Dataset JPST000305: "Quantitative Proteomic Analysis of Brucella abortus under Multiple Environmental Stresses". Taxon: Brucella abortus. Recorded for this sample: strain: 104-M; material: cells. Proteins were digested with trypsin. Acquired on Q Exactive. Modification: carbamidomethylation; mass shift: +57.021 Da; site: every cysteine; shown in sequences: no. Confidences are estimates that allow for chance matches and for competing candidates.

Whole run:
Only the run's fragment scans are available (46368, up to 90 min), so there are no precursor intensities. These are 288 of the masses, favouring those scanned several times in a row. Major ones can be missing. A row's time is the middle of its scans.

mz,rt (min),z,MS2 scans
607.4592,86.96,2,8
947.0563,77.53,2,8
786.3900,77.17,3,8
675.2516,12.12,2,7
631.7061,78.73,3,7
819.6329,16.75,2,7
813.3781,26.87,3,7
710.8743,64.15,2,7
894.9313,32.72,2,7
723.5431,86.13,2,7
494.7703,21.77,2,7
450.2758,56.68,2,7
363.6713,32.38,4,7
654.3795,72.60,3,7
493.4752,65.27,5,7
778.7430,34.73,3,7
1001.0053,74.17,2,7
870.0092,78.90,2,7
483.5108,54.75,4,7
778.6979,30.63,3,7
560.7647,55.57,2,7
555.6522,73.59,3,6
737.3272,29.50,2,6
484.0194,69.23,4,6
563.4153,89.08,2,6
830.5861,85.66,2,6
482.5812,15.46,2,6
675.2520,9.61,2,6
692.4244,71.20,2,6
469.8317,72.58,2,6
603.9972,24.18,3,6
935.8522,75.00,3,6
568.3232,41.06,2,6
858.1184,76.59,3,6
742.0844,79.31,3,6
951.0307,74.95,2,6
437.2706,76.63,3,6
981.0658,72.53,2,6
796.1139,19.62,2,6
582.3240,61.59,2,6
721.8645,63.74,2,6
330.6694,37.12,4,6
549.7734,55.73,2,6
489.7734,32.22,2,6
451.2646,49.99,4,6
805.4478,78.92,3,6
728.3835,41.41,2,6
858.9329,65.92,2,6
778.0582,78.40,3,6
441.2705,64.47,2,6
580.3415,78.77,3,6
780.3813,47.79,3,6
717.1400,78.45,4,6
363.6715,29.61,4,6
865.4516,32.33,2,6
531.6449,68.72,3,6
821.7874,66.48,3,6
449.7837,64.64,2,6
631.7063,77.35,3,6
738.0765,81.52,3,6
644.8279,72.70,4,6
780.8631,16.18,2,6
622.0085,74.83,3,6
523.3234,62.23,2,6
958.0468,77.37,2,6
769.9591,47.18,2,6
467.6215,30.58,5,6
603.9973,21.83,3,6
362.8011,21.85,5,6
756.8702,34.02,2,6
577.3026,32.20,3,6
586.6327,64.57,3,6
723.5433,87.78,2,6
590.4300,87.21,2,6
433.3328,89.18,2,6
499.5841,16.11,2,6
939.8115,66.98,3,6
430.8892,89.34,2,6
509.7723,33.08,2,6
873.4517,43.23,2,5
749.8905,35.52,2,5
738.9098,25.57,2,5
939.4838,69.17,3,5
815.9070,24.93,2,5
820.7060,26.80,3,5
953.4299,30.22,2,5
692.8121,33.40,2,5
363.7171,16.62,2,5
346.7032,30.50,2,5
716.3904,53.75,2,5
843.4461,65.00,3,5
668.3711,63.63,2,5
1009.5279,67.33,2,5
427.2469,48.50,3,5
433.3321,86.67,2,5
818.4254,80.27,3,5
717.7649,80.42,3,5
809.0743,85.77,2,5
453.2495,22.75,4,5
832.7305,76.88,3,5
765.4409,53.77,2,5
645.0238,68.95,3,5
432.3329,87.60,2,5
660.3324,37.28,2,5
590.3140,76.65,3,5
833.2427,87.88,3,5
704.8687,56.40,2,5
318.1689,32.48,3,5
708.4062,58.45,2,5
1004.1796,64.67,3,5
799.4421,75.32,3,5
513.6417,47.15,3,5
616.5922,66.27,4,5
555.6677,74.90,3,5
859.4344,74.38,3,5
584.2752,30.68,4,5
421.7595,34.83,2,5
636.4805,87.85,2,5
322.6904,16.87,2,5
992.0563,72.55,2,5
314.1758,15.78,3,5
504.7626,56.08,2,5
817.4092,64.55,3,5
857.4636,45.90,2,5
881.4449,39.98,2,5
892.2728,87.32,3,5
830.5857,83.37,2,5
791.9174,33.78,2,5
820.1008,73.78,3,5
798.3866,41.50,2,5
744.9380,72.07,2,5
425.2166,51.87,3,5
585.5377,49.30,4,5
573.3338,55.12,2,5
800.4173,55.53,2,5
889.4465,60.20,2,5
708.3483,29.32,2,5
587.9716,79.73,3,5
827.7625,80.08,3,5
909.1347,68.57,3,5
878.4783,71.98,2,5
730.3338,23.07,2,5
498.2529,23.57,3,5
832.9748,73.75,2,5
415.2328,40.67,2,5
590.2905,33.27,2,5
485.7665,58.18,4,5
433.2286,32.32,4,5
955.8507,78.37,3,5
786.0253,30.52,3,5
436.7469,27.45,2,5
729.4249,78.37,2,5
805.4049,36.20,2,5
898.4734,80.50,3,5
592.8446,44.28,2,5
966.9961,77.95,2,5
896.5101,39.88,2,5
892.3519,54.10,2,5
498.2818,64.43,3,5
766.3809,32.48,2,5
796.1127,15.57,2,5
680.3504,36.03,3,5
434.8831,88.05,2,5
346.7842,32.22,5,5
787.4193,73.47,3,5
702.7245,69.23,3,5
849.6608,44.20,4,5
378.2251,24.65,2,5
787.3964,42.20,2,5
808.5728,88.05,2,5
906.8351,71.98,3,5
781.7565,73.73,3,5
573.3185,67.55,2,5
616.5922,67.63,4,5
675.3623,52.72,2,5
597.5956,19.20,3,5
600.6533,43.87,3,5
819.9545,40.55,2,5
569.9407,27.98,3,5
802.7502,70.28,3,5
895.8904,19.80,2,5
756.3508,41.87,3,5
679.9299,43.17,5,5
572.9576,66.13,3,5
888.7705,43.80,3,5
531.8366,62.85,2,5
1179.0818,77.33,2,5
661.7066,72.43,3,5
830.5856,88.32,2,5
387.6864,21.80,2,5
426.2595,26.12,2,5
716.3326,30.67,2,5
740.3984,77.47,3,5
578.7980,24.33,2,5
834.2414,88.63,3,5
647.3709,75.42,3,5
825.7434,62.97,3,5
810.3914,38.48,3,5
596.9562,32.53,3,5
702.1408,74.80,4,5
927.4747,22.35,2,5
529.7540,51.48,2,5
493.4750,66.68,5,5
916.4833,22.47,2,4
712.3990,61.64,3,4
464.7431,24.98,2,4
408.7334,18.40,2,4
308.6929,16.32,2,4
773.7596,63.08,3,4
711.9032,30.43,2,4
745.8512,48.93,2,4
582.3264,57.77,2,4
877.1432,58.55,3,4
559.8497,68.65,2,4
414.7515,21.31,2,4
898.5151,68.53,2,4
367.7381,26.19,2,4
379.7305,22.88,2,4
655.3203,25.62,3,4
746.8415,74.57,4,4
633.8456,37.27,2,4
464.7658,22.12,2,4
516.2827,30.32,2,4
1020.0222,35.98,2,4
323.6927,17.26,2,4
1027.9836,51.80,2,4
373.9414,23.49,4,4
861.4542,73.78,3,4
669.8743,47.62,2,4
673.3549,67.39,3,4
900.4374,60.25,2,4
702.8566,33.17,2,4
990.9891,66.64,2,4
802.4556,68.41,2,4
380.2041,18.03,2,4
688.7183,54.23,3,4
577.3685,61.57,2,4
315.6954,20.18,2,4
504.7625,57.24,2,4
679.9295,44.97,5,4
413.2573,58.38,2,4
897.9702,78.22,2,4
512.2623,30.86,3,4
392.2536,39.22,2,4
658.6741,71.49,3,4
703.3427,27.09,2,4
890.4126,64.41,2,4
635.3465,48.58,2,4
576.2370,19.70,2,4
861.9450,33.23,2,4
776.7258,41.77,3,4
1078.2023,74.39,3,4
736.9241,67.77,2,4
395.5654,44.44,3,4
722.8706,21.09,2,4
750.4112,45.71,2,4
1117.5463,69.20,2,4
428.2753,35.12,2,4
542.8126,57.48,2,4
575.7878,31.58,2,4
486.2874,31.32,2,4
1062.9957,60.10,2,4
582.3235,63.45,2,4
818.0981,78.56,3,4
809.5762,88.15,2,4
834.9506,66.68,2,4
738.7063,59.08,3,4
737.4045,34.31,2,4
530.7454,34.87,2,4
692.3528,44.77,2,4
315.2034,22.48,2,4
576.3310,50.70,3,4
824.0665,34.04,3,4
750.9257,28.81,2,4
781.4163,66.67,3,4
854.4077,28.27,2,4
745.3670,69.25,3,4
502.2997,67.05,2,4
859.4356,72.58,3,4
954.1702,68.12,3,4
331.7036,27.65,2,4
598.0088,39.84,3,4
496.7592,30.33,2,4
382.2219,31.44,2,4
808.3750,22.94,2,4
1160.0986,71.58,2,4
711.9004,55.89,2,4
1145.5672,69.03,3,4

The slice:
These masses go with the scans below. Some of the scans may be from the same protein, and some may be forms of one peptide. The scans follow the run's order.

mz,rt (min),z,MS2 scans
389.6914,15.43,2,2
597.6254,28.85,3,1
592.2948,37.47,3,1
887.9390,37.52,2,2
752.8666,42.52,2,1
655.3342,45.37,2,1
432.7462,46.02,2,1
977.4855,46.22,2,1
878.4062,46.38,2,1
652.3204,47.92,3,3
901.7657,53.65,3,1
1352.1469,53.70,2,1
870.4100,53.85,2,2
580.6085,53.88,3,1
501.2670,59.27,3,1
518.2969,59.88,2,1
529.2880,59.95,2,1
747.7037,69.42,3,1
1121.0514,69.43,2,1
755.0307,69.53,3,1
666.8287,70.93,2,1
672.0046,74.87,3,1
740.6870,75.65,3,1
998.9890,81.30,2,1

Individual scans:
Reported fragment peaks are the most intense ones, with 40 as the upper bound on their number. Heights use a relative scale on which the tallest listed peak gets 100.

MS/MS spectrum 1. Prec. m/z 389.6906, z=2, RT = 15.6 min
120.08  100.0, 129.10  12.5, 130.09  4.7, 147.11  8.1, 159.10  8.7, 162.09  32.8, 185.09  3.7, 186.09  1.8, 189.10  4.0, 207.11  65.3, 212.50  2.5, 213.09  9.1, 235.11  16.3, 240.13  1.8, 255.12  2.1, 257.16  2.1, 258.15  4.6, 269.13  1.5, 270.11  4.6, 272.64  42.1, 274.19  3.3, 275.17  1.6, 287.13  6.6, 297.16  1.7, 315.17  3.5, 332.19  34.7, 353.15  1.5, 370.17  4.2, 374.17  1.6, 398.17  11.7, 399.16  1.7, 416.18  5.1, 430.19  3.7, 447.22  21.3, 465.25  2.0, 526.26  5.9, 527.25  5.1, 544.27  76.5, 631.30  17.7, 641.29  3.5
Peaks accounted for:
| m/z | ion |
|---|---|
| 147.11 | y1 |
| 275.17 | y2 |
| 332.19 | y3 |
| 447.22 | y4 |
| 544.27 | y5 |
| 272.64 | y5 2+ |
| 631.30 | y6 |
| 235.11 | b2 |
| 130.09 | y1-NH3 |
| 257.16 | y2-H2O |
| 258.15 | y2-NH3 |
| 315.17 | y3-NH3 |
| 430.19 | y4-NH3 |
| 526.26 | y5-H2O |
| 207.11 | a2 |
| 185.09 | int(SP) |
| 186.09 | int(GQ) |
| 213.09 | int(PD) |
| 270.11 | int(PDG) |
| 398.17 | int(PDGQ) |
| 120.08 | imm. F |
Best hit: FSPDGQK [0.99]

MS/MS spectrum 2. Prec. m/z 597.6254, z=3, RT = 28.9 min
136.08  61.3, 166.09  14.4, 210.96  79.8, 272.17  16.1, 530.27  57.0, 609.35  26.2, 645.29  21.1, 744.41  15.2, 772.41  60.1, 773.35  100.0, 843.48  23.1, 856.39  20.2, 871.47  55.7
Peaks accounted for:
| m/z | ion |
|---|---|
| 272.17 | y2 |
| 530.27 | y5 |
| 645.29 | y6 |
| 773.35 | y8 |
| 609.35 | b6 |
| 772.41 | b7 |
| 871.47 | b8 |
| 856.39 | y9-CH4SO |
| 744.41 | a7 |
| 843.48 | a8 |
| 136.08 | imm. Y |
Best hit: GGRPQLYVM(ox)GADGSNPR [0.90]

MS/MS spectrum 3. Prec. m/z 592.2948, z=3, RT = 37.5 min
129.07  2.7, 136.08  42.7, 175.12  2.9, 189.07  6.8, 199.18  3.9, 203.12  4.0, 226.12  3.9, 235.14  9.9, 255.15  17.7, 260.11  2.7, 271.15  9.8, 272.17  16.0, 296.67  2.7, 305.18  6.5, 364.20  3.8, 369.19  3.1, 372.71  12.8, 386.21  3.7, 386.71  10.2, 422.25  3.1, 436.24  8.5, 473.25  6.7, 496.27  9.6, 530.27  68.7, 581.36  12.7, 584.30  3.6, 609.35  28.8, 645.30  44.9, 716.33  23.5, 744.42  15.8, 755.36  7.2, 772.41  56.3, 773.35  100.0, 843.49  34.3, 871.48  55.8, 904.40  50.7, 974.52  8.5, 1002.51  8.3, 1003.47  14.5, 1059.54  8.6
Relative to scan 2, the neutral mass is about 15.99 Da lighter. The peaks in common include that scan's b6, b7, b8, y2, y5, y6 and y8.
Peaks accounted for:
| m/z | ion |
|---|---|
| 175.12 | y1 |
| 272.17 | y2 |
| 386.21 | y3 |
| 473.25 | y4 |
| 530.27 | y5 |
| 645.30 | y6 |
| 716.33 | y7 |
| 773.35 | y8 |
| 904.40 | y9 |
| 1003.47 | y10 |
| 271.15 | b3 |
| 496.27 | b5 |
| 609.35 | b6 |
| 305.18 | b6 2+ |
| 772.41 | b7 |
| 386.71 | b7 2+ |
| 871.48 | b8 |
| 436.24 | b8 2+ |
| 1002.51 | b9 |
| 1059.54 | b10 |
| 255.15 | y2-NH3 |
| 369.19 | y3-NH3 |
| 296.67 | b6-NH3 2+ |
| 581.36 | a6 |
| 744.42 | a7 |
| 843.49 | a8 |
| 974.52 | a9 |
| 129.07 | int(GA) |
| 189.07 | int(MG) |
| 226.12 | int(PQ) |
| 260.11 | int(MGA) |
| 136.08 | imm. Y |
Best hit: GGRPQLYVMGADGSNPR [0.99]

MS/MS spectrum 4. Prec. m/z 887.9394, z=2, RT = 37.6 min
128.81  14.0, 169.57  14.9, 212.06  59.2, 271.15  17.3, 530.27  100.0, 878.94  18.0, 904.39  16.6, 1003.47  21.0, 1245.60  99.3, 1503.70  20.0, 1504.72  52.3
The same neutral mass as scan 3, in a different charge state and at about the same time. Recurring here: that scan's b3, y5, y9 and y10.
Peaks accounted for:
| m/z | ion |
|---|---|
| 530.27 | y5 |
| 904.39 | y9 |
| 1003.47 | y10 |
| 1504.72 | y14 |
| 271.15 | b3 |
| 1245.60 | b12 |
| 1503.70 | b15 |
| 878.94 | precursor-H2O 2+ |
Best hit: GGRPQLYVMGADGSNPR [0.90]

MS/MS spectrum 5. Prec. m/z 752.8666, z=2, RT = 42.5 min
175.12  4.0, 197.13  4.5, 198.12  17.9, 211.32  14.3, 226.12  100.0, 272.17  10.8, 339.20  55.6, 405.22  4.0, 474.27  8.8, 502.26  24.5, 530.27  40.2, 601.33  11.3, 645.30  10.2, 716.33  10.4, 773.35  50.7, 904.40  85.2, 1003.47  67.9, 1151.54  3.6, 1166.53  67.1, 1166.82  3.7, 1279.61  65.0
Relative to scan 3, the neutral mass is about 270.14 Da lighter. Recurring here: that scan's y1, y2, y5, y6, y7, y8, y9 and y10. Moved by the same mass: scan 3's b5 to 226.12 (b2 here), b6 to 339.20 (b3 here), b7 to 502.26 (b4 here), b8 to 601.33 (b5 here).
Peaks accounted for:
| m/z | ion |
|---|---|
| 175.12 | y1 |
| 272.17 | y2 |
| 530.27 | y5 |
| 645.30 | y6 |
| 716.33 | y7 |
| 773.35 | y8 |
| 904.40 | y9 |
| 1003.47 | y10 |
| 1166.53 | y11 |
| 1279.61 | y12 |
| 226.12 | b2 |
| 339.20 | b3 |
| 502.26 | b4 |
| 601.33 | b5 |
| 198.12 | a2 |
| 474.27 | a4 |
| 405.22 | int(QLY) |
Best hit: PQLYVMGADGSNPR [0.99]

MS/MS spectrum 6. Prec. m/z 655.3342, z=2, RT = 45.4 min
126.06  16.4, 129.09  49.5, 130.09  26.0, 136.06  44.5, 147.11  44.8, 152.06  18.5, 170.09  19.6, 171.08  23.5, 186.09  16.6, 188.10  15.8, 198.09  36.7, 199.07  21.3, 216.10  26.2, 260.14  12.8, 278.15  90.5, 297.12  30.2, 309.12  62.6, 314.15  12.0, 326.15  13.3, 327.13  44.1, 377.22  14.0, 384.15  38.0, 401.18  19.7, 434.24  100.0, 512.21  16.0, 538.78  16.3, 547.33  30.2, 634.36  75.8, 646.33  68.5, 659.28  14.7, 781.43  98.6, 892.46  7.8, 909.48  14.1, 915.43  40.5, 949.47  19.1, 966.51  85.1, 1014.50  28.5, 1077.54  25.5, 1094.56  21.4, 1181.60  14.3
Peaks accounted for:
| m/z | ion |
|---|---|
| 147.11 | y1 |
| 278.15 | y2 |
| 377.22 | y3 |
| 434.24 | y4 |
| 547.33 | y5 |
| 634.36 | y6 |
| 781.43 | y7 |
| 909.48 | y8 |
| 966.51 | y9 |
| 1094.56 | y10 |
| 1181.60 | y11 |
| 216.10 | b2 |
| 401.18 | b4 |
| 130.09 | y1-NH3 |
| 260.14 | y2-H2O |
| 892.46 | y8-NH3 |
| 949.47 | y9-NH3 |
| 1077.54 | y10-NH3 |
| 538.78 | y10-H2O 2+ |
| 198.09 | b2-H2O |
| 199.07 | b2-NH3 |
| 326.15 | b3-H2O |
| 327.13 | b3-NH3 |
| 384.15 | b4-NH3 |
| 512.21 | b5-NH3 |
| 659.28 | b6-NH3 |
| 915.43 | b9-H2O |
| 1014.50 | b10-H2O |
| 188.10 | a2 |
| 646.33 | precursor-H2O 2+ |
| 186.09 | int(QG) |
| 314.15 | int(QGQ) |
Best hit: QSQGQFSIGVMK [0.99]

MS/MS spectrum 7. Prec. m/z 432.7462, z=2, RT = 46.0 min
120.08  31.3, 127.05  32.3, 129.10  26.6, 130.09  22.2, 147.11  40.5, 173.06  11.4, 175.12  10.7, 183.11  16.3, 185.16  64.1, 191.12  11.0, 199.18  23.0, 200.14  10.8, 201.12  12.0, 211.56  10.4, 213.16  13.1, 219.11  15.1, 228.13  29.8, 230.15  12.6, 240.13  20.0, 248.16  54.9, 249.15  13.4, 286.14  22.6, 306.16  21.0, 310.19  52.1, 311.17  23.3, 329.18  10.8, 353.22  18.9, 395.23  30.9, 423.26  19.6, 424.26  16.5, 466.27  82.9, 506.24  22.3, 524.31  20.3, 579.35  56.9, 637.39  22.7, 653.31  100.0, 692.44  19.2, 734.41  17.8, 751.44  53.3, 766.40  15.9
Peaks accounted for:
| m/z | ion |
|---|---|
| 147.11 | y1 |
| 248.16 | y2 |
| 395.23 | y3 |
| 466.27 | y4 |
| 579.35 | y5 |
| 692.44 | y6 |
| 173.06 | b2 |
| 286.14 | b3 |
| 129.10 | y1-H2O |
| 130.09 | y1-NH3 |
| 230.15 | y2-H2O |
| 120.08 | imm. F |
Best hit: GDLIAFTK [0.99]
Looks chimeric with: INLTLYK, 2+, precursor 432.76. Ions: b2 228.13, y3 423.26, y4 524.31, y5 637.39, y6 751.44

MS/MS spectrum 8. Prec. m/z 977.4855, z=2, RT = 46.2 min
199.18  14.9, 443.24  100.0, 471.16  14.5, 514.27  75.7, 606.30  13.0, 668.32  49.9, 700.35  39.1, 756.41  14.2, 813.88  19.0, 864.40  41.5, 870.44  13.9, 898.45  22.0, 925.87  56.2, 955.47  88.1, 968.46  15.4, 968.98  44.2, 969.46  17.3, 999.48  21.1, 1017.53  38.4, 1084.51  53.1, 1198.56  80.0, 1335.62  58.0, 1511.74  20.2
Peaks accounted for:
| m/z | ion |
|---|---|
| 443.24 | y4 |
| 514.27 | y5 |
| 700.35 | y6 |
| 898.45 | y8 |
| 955.47 | y9 |
| 1084.51 | y10 |
| 1198.56 | y11 |
| 1335.62 | y12 |
| 668.32 | y12 2+ |
| 813.88 | y15 2+ |
| 864.40 | y16 2+ |
| 756.41 | b7 |
| 870.44 | b8 |
| 999.48 | b9 |
| 1511.74 | b14 |
| 199.18 | a2 |
| 968.46 | precursor-H2O 2+ |
| 968.98 | precursor-NH3 2+ |
Best hit: LLTSGFHNEGPTWAPNGR [0.99]

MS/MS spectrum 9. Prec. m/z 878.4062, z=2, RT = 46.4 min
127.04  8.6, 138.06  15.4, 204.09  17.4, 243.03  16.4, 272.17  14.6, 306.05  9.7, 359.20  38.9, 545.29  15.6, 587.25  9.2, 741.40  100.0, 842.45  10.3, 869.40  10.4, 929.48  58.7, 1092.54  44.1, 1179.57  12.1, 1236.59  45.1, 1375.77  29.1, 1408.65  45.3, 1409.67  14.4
Peaks accounted for:
| m/z | ion |
|---|---|
| 272.17 | y2 |
| 359.20 | y3 |
| 545.29 | y4 |
| 741.40 | y6 |
| 842.45 | y7 |
| 929.48 | y8 |
| 1092.54 | y9 |
| 1179.57 | y10 |
| 1236.59 | y11 |
| 1408.65 | y13 |
| 869.40 | precursor-H2O 2+ |
Best hit: ISM(ox)GDGSYSTPVWSPR [0.99]

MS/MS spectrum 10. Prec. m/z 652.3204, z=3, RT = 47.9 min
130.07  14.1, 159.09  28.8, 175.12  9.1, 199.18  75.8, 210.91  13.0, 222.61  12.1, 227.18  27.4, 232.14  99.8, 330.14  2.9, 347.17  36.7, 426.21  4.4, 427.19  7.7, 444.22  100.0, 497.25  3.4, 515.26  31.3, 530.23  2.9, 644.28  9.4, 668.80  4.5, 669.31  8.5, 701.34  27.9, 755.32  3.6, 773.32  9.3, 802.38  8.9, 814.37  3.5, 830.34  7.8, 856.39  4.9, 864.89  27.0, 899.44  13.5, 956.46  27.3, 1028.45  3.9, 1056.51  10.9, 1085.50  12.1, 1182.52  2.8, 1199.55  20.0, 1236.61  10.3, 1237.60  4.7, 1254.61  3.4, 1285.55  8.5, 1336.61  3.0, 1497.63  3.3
Against scan 8, the neutral mass is about 0.98 Da heavier. Moved by the same mass: scan 8's y4 to 444.22, y5 to 515.26, y6 to 701.34, y8 to 899.44, y9 to 956.46.
Peaks accounted for:
| m/z | ion |
|---|---|
| 175.12 | y1 |
| 232.14 | y2 |
| 347.17 | y3 |
| 444.22 | y4 |
| 222.61 | y4 2+ |
| 515.26 | y5 |
| 701.34 | y6 |
| 802.38 | y7 |
| 899.44 | y8 |
| 956.46 | y9 |
| 1085.50 | y10 |
| 1199.55 | y11 |
| 1336.61 | y12 |
| 668.80 | y12 2+ |
| 814.37 | y15 2+ |
| 864.89 | y16 2+ |
| 227.18 | b2 |
| 1056.51 | b10 |
| 1254.61 | b12 |
| 330.14 | y3-NH3 |
| 426.21 | y4-H2O |
| 427.19 | y4-NH3 |
| 1182.52 | y11-NH3 |
| 856.39 | y16-NH3 2+ |
| 1236.61 | b12-H2O |
| 1237.60 | b12-NH3 |
| 199.18 | a2 |
| 159.09 | imm. W |
Best hit: LLTSGFHNEGPTWAPN(deam)GR [0.99]

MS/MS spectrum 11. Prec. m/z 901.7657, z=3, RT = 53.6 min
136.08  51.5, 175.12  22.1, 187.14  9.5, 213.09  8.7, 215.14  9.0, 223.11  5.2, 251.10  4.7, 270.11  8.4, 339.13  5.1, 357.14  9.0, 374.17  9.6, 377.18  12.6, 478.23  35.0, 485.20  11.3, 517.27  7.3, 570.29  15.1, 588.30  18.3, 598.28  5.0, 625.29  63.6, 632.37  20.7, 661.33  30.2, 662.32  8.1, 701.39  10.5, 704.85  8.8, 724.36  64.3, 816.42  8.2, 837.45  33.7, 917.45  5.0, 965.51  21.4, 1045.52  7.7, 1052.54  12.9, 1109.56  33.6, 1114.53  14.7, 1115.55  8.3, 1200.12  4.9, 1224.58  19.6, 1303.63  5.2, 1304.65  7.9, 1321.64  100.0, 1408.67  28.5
Peaks accounted for:
| m/z | ion |
|---|---|
| 175.12 | y1 |
| 377.18 | y3 |
| 478.23 | y4 |
| 625.29 | y5 |
| 724.36 | y6 |
| 837.45 | y7 |
| 965.51 | y8 |
| 1052.54 | y9 |
| 1109.56 | y10 |
| 1224.58 | y11 |
| 1321.64 | y12 |
| 661.33 | y12 2+ |
| 1408.67 | y13 |
| 704.85 | y13 2+ |
| 215.14 | b2 |
| 517.27 | b5 |
| 588.30 | b6 |
| 701.39 | b7 |
| 816.42 | b8 |
| 1045.52 | b11 |
| 1303.63 | y12-H2O |
| 570.29 | b6-H2O |
| 1114.53 | b12-H2O |
| 187.14 | a2 |
| 213.09 | int(PD) |
| 223.11 | int(SY-CO) |
| 251.10 | int(SY) |
| 270.11 | int(PDG) |
| 357.14 | int(SPDG) |
| 374.17 | int(SSQA) |
| 485.20 | int(PDGSQ) |
| 598.28 | int(PDGSQI) |
| 136.08 | imm. Y |
Best hit: LTSSQAIDTGASYSPDGSQIVFTSDR [0.99]

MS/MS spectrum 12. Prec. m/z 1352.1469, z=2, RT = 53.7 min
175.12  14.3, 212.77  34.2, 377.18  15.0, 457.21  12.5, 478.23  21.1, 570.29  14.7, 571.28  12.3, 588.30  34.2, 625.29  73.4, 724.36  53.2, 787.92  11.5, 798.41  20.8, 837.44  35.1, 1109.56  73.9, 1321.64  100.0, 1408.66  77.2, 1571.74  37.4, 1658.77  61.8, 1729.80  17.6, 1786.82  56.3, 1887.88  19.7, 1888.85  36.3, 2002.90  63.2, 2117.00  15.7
The same neutral mass as scan 11, at another charge and at about the same time. Shared peaks include that scan's y3, y4, y5, y6, y7, y10, y12 and y13.
Peaks accounted for:
| m/z | ion |
|---|---|
| 175.12 | y1 |
| 377.18 | y3 |
| 478.23 | y4 |
| 625.29 | y5 |
| 724.36 | y6 |
| 837.44 | y7 |
| 1109.56 | y10 |
| 1321.64 | y12 |
| 1408.66 | y13 |
| 1571.74 | y14 |
| 1658.77 | y15 |
| 1729.80 | y16 |
| 1786.82 | y17 |
| 1887.88 | y18 |
| 2002.90 | y19 |
| 588.30 | b6 |
| 570.29 | b6-H2O |
| 798.41 | b8-H2O |
Best hit: LTSSQAIDTGASYSPDGSQIVFTSDR [0.99]

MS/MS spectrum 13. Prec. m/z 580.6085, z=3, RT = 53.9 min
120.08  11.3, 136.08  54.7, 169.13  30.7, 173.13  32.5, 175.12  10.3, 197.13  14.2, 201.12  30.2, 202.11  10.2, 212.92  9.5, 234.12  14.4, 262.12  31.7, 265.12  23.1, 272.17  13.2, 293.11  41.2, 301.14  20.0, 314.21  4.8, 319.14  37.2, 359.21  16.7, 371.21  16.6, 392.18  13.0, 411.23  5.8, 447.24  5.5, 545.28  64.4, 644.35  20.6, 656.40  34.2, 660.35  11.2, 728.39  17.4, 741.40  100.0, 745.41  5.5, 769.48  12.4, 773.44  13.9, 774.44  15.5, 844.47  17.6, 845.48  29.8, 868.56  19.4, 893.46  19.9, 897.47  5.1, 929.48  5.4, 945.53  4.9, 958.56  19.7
Relative to scan 9, the neutral mass is about 15.99 Da lighter. Recurring here: scan 9's y2, y3, y4, y6 and y8.
Peaks accounted for:
| m/z | ion |
|---|---|
| 175.12 | y1 |
| 272.17 | y2 |
| 359.21 | y3 |
| 545.28 | y4 |
| 644.35 | y5 |
| 741.40 | y6 |
| 371.21 | y6 2+ |
| 929.48 | y8 |
| 201.12 | b2 |
| 173.13 | a2 |
| 197.13 | int(PV) |
| 136.08 | imm. Y |
Best hit: ISMGDGSYSTPVWSPR [0.99]

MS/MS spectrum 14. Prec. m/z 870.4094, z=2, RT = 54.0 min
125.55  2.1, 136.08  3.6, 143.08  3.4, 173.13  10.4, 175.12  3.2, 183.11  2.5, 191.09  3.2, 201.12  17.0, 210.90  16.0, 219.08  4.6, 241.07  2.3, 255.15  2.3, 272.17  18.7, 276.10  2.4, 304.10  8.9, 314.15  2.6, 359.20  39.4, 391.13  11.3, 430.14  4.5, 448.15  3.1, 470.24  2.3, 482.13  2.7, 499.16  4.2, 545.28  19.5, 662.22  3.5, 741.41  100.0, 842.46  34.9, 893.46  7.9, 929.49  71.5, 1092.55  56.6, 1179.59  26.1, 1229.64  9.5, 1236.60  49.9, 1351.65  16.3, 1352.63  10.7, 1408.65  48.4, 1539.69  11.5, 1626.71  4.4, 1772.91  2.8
Same neutral mass as scan 13, at another charge and at about the same time. The peaks in common include that scan's b2, y1, y2, y3, y4, y6 and y8.
Peaks accounted for:
| m/z | ion |
|---|---|
| 175.12 | y1 |
| 272.17 | y2 |
| 359.20 | y3 |
| 545.28 | y4 |
| 741.41 | y6 |
| 842.46 | y7 |
| 929.49 | y8 |
| 1092.55 | y9 |
| 1179.59 | y10 |
| 1236.60 | y11 |
| 1408.65 | y13 |
| 1539.69 | y14 |
| 1626.71 | y15 |
| 201.12 | b2 |
| 255.15 | y2-NH3 |
| 183.11 | b2-H2O |
| 314.15 | b3-H2O |
| 173.13 | a2 |
| 191.09 | int(SM-CO) |
| 219.08 | int(SM) |
| 276.10 | int(SMG) |
| 304.10 | int(MGD) |
| 391.13 | int(SMGD) |
| 470.24 | int(PVWS) |
| 136.08 | imm. Y |
Best hit: ISMGDGSYSTPVWSPR [0.99]

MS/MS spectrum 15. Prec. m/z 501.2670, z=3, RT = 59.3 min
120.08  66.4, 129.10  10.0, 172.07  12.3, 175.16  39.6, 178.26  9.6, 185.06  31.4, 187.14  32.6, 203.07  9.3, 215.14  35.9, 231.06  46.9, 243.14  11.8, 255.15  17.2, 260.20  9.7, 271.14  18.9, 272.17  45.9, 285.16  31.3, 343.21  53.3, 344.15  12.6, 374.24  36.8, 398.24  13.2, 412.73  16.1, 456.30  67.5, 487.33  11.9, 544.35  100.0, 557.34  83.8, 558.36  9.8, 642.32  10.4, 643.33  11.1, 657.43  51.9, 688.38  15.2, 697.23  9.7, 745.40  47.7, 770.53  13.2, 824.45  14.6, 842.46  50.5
Peaks accounted for:
| m/z | ion |
|---|---|
| 272.17 | y2 |
| 343.21 | y3 |
| 456.30 | y4 |
| 557.34 | y5 |
| 688.38 | y6 |
| 745.40 | y7 |
| 842.46 | y8 |
| 243.14 | b2 |
| 255.15 | y2-NH3 |
| 824.45 | y8-H2O |
| 412.73 | y8-H2O 2+ |
| 642.32 | b6-H2O |
| 215.14 | a2 |
| 172.07 | int(GN) |
| 271.14 | int(VGN) |
| 120.08 | imm. F |
Best hit: ELVGNFPGMTIAPR [0.99]
Looks chimeric with: DDLLGINLK, 2+, precursor 500.79. Ions: b2 231.06, y2 260.20, b3 344.15, y3 374.24, y4 487.33, y5 544.35, y6 657.43

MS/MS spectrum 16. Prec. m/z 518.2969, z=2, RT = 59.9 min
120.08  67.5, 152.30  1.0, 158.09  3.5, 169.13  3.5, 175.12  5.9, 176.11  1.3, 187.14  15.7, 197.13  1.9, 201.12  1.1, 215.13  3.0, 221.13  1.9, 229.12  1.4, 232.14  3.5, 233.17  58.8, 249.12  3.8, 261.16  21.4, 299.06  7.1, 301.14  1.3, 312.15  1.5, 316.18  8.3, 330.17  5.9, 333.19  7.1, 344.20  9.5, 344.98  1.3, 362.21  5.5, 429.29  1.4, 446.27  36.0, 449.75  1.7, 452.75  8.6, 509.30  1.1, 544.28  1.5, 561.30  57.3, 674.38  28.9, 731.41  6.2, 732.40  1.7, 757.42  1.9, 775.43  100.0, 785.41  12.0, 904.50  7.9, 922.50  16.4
Peaks accounted for:
| m/z | ion |
|---|---|
| 175.12 | y1 |
| 232.14 | y2 |
| 333.19 | y3 |
| 446.27 | y4 |
| 561.30 | y5 |
| 674.38 | y6 |
| 775.43 | y7 |
| 922.50 | y8 |
| 261.16 | b2 |
| 362.21 | b3 |
| 158.09 | y1-NH3 |
| 215.13 | y4-NH3 2+ |
| 757.42 | y7-H2O |
| 904.50 | y8-H2O |
| 452.75 | y8-H2O 2+ |
| 344.20 | b3-H2O |
| 233.17 | a2 |
| 509.30 | precursor-H2O 2+ |
| 201.12 | int(ID-CO) |
| 221.13 | int(FT-CO) |
| 229.12 | int(ID) |
| 249.12 | int(FT) |
| 312.15 | int(TID-H2O) |
| 330.17 | int(TID) |
| 120.08 | imm. F |
Best hit: LFTIDLTGR [0.99]

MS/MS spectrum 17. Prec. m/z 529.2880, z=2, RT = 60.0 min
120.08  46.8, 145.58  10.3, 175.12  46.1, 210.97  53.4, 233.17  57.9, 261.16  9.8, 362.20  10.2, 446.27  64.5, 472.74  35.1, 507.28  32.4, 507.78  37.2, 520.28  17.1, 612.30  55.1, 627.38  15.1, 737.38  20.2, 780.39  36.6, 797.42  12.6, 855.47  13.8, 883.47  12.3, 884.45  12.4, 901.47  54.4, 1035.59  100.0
Against scan 16, the neutral mass is about 21.98 Da heavier. Recurring here: scan 16's b2, y1 and y4. Shifted by that mass: scan 16's y7 to 797.42.
Peaks accounted for:
| m/z | ion |
|---|---|
| 175.12 | y1 |
| 446.27 | y4 |
| 797.42 | y7 |
| 472.74 | y8 2+ |
| 261.16 | b2 |
| 612.30 | b5 |
| 883.47 | b8 |
| 780.39 | y7-NH3 |
| 233.17 | a2 |
| 520.28 | precursor-H2O 2+ |
| 120.08 | imm. F |
Best hit: LFTIDLTGR with a sodium ion in place of a proton (+21.982 Da) (unlocalised) [0.90]

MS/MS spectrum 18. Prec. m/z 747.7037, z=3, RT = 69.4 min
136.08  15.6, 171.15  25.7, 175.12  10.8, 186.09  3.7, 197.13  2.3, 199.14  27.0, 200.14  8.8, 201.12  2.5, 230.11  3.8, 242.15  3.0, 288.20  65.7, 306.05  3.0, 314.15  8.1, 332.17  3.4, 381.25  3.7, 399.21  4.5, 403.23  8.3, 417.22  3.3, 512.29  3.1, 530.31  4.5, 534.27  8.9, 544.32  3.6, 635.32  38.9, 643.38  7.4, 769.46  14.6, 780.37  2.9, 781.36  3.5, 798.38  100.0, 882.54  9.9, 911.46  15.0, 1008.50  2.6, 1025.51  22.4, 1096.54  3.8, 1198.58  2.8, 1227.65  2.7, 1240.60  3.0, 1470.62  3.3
Peaks accounted for:
| m/z | ion |
|---|---|
| 175.12 | y1 |
| 288.20 | y2 |
| 403.23 | y3 |
| 534.27 | y4 |
| 635.32 | y5 |
| 798.38 | y6 |
| 911.46 | y7 |
| 1025.51 | y8 |
| 1096.54 | y9 |
| 1240.60 | y11 |
| 199.14 | b2 |
| 417.22 | b4 |
| 530.31 | b5 |
| 643.38 | b6 |
| 780.37 | y6-H2O |
| 781.36 | y6-NH3 |
| 1008.50 | y8-NH3 |
| 399.21 | b4-H2O |
| 512.29 | b5-H2O |
| 1198.58 | b12-H2O |
| 171.15 | a2 |
| 186.09 | int(AN) |
| 201.12 | int(SL) |
| 242.15 | int(LQ) |
| 314.15 | int(MSL-H2O) |
| 332.17 | int(MSL) |
| 136.08 | imm. Y |
Best hit: VVMSLLQDDGSANIYTMDLR [0.99]

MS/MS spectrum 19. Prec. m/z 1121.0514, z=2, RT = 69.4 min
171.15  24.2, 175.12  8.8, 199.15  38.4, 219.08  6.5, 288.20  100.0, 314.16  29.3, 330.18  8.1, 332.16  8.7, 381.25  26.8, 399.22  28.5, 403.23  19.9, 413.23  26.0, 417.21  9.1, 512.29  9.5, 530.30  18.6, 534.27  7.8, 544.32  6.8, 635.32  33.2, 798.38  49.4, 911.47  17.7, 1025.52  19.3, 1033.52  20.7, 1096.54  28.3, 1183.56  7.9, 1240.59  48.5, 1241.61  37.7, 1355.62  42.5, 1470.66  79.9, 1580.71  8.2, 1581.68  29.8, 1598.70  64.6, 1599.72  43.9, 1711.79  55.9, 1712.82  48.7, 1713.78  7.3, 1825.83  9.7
Same neutral mass as scan 18, at another charge and at about the same time. Recurring here: that scan's y3, y4, y5, y6, y7, y8, y9 and y11.
Peaks accounted for:
| m/z | ion |
|---|---|
| 175.12 | y1 |
| 288.20 | y2 |
| 403.23 | y3 |
| 534.27 | y4 |
| 635.32 | y5 |
| 798.38 | y6 |
| 911.47 | y7 |
| 1025.52 | y8 |
| 1096.54 | y9 |
| 1183.56 | y10 |
| 1240.59 | y11 |
| 1355.62 | y12 |
| 1470.66 | y13 |
| 1598.70 | y14 |
| 1711.79 | y15 |
| 199.15 | b2 |
| 330.18 | b3 |
| 417.21 | b4 |
| 530.30 | b5 |
| 1580.71 | y14-H2O |
| 1581.68 | y14-NH3 |
| 512.29 | b5-H2O |
| 171.15 | a2 |
| 219.08 | int(MS) |
| 332.16 | int(MSL) |
Best hit: VVMSLLQDDGSANIYTMDLR [0.99]

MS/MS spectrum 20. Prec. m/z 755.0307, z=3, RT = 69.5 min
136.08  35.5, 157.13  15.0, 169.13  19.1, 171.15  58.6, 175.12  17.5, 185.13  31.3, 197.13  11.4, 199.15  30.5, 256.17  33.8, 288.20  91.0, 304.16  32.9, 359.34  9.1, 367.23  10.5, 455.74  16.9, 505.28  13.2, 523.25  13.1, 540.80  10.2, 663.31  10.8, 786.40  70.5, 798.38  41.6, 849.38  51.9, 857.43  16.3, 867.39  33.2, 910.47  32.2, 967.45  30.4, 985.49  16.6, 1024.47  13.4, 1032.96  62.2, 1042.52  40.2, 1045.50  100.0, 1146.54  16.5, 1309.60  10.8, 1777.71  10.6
Peaks accounted for:
| m/z | ion |
|---|---|
| 175.12 | y1 |
| 288.20 | y2 |
| 798.38 | y6 |
| 867.39 | y15 2+ |
| 967.45 | y17 2+ |
| 1032.96 | y18 2+ |
| 199.15 | b2 |
| 1024.47 | y18-NH3 2+ |
| 171.15 | a2 |
| 136.08 | imm. Y |
Best hit: VVMSLLQDDGSANIYTMDLR with a sodium ion in place of a proton (+21.982 Da) (unlocalised) [0.40]; something unlisted [0.60]

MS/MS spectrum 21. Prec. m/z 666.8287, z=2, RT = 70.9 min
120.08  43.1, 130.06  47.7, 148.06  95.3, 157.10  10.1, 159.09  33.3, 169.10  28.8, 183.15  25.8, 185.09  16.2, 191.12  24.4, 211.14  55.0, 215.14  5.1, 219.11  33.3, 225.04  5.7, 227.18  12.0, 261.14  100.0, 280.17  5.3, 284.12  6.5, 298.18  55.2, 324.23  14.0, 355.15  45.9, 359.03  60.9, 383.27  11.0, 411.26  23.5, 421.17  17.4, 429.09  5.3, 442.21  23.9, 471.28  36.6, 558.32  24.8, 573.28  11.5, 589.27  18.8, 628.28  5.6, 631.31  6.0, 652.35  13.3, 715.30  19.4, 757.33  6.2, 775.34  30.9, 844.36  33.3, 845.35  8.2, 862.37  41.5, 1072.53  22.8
Peaks accounted for:
| m/z | ion |
|---|---|
| 148.06 | y1 |
| 261.14 | y2 |
| 471.28 | y4 |
| 558.32 | y5 |
| 219.11 | b2 |
| 421.17 | b4 |
| 589.27 | b6 |
| 775.34 | b7 |
| 862.37 | b8 |
| 1072.53 | b10 |
| 757.33 | b7-H2O |
| 844.36 | b8-H2O |
| 191.12 | a2 |
| 157.10 | int(SP-CO) |
| 169.10 | int(PA) |
| 183.15 | int(PL-CO) |
| 185.09 | int(SP) |
| 211.14 | int(PL) |
| 227.18 | int(LL) |
| 280.17 | int(SPL-H2O) |
| 284.12 | int(DPA) |
| 298.18 | int(SPL) |
| 324.23 | int(PLL) |
| 411.26 | int(SPLL) |
| 442.21 | int(PAWS) |
| 652.35 | int(PAWSPL) |
| 120.08 | imm. F |
| 159.09 | imm. W |
Best hit: FASDPAWSPLLE [0.99]

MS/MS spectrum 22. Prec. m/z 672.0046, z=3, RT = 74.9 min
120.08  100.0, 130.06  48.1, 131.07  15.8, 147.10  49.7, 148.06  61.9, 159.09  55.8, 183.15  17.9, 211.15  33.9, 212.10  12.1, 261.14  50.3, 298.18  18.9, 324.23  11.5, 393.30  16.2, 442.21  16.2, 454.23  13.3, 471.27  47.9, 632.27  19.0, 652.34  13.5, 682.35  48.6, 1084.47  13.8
Against scan 21, the neutral mass is about 681.35 Da heavier. The peaks in common include that scan's y1, y2 and y4.
Peaks accounted for:
| m/z | ion |
|---|---|
| 148.06 | y1 |
| 261.14 | y2 |
| 471.27 | y4 |
| 682.35 | b6 |
| 454.23 | b4-NH3 |
| 183.15 | int(PL-CO) |
| 211.15 | int(PL) |
| 212.10 | int(PN) |
| 298.18 | int(SPL) |
| 324.23 | int(PLL) |
| 442.21 | int(PAWS) |
| 632.27 | int(PNFASD) |
| 652.34 | int(PAWSPL) |
| 120.08 | imm. F |
| 159.09 | imm. W |
Best hit: QIQTPNFASDPAWSPLLE [0.60]; something unlisted [0.40]

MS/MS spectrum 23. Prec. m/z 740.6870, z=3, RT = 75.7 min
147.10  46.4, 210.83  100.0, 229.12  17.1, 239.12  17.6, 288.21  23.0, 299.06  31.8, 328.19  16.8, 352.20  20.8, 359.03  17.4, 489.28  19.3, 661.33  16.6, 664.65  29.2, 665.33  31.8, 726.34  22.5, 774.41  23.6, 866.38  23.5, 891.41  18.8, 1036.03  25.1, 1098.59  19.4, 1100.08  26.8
Peaks accounted for: no ion series assigned
Best hit: unidentified

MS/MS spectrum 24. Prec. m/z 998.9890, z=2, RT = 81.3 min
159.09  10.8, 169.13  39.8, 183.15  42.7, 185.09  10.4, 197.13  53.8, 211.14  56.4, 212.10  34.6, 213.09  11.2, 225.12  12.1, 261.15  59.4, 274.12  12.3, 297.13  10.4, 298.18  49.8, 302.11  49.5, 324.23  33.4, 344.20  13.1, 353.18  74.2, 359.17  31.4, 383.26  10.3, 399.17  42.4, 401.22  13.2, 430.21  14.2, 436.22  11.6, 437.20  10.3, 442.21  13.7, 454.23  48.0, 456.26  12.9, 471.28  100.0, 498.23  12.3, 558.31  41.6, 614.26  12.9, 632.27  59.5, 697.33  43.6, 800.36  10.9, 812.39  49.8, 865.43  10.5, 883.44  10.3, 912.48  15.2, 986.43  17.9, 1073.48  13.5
Against scan 21, this peptide measures about 664.32 Da heavier. The peaks in common include that scan's y2, y4 and y5. Moved by the same mass: scan 21's b2 to 883.44 (b8 here).
Peaks accounted for:
| m/z | ion |
|---|---|
| 261.15 | y2 |
| 471.28 | y4 |
| 558.31 | y5 |
| 912.48 | y8 |
| 225.12 | b2 |
| 353.18 | b3 |
| 454.23 | b4 |
| 812.39 | b7 |
| 883.44 | b8 |
| 436.22 | b4-H2O |
| 865.43 | b8-H2O |
| 197.13 | a2 |
| 183.15 | int(PL-CO) |
| 185.09 | int(SP) |
| 211.14 | int(PL) |
| 212.10 | int(PN) |
| 213.09 | int(DP) |
| 274.12 | int(WS) |
| 298.18 | int(SPL) |
| 324.23 | int(PLL) |
| 359.17 | int(PNF) |
| 430.21 | int(PNFA) |
| 442.21 | int(PAWS) |
| 632.27 | int(PNFASD) |
| 159.09 | imm. W |
Best hit: (pyro)-QIQTPNFASDPAWSPLLE [0.99]

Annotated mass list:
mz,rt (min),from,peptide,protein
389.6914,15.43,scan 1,FSPDGQK,tolB
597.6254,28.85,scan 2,GGRPQLYVM(ox)GADGSNPR,tolB
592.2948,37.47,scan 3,GGRPQLYVMGADGSNPR,tolB
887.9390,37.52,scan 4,GGRPQLYVMGADGSNPR,tolB
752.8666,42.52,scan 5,PQLYVMGADGSNPR,tolB
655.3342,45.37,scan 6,QSQGQFSIGVMK,tolB
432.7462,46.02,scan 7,GDLIAFTK,tolB
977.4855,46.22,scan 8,LLTSGFHNEGPTWAPNGR,tolB
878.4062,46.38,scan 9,ISM(ox)GDGSYSTPVWSPR,tolB
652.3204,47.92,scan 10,LLTSGFHNEGPTWAPN(deam)GR,tolB
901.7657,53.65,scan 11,LTSSQAIDTGASYSPDGSQIVFTSDR,tolB
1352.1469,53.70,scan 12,LTSSQAIDTGASYSPDGSQIVFTSDR,tolB
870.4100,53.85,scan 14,ISMGDGSYSTPVWSPR,tolB
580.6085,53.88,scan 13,ISMGDGSYSTPVWSPR,tolB
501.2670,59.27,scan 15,ELVGNFPGMTIAPR,tolB
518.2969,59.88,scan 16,LFTIDLTGR,tolB
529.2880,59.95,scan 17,LFTIDLTGR with a sodium ion in place of a proton (+21.982 Da) (unlocalised),tolB
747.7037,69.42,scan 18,VVMSLLQDDGSANIYTMDLR,tolB
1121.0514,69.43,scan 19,VVMSLLQDDGSANIYTMDLR,tolB
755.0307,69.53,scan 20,VVMSLLQDDGSANIYTMDLR with a sodium ion in place of a proton (+21.982 Da); the site is not settled (only a guess),"tolB, if the peptide is right"
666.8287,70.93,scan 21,FASDPAWSPLLE,tolB
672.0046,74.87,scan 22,QIQTPNFASDPAWSPLLE (uncertain),"tolB, if the peptide is right"
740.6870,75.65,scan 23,no label,-
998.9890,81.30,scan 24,(pyro)-QIQTPNFASDPAWSPLLE,tolB

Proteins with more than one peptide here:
- Scans 1, 2, 3, 4, 5, 6, 7, 8, 9, 10, 11, 12, 13, 14, 15, 16, 17, 18, 19, 21 and 24: 13 peptides of Tol-Pal system protein TolB (tolB, Q57BI3). These scans cover residues 247-287, 294-336, 338-373, 381-398, 414-422 and 426-443 of its 443 residues. Scans 20 and 22 may belong here too.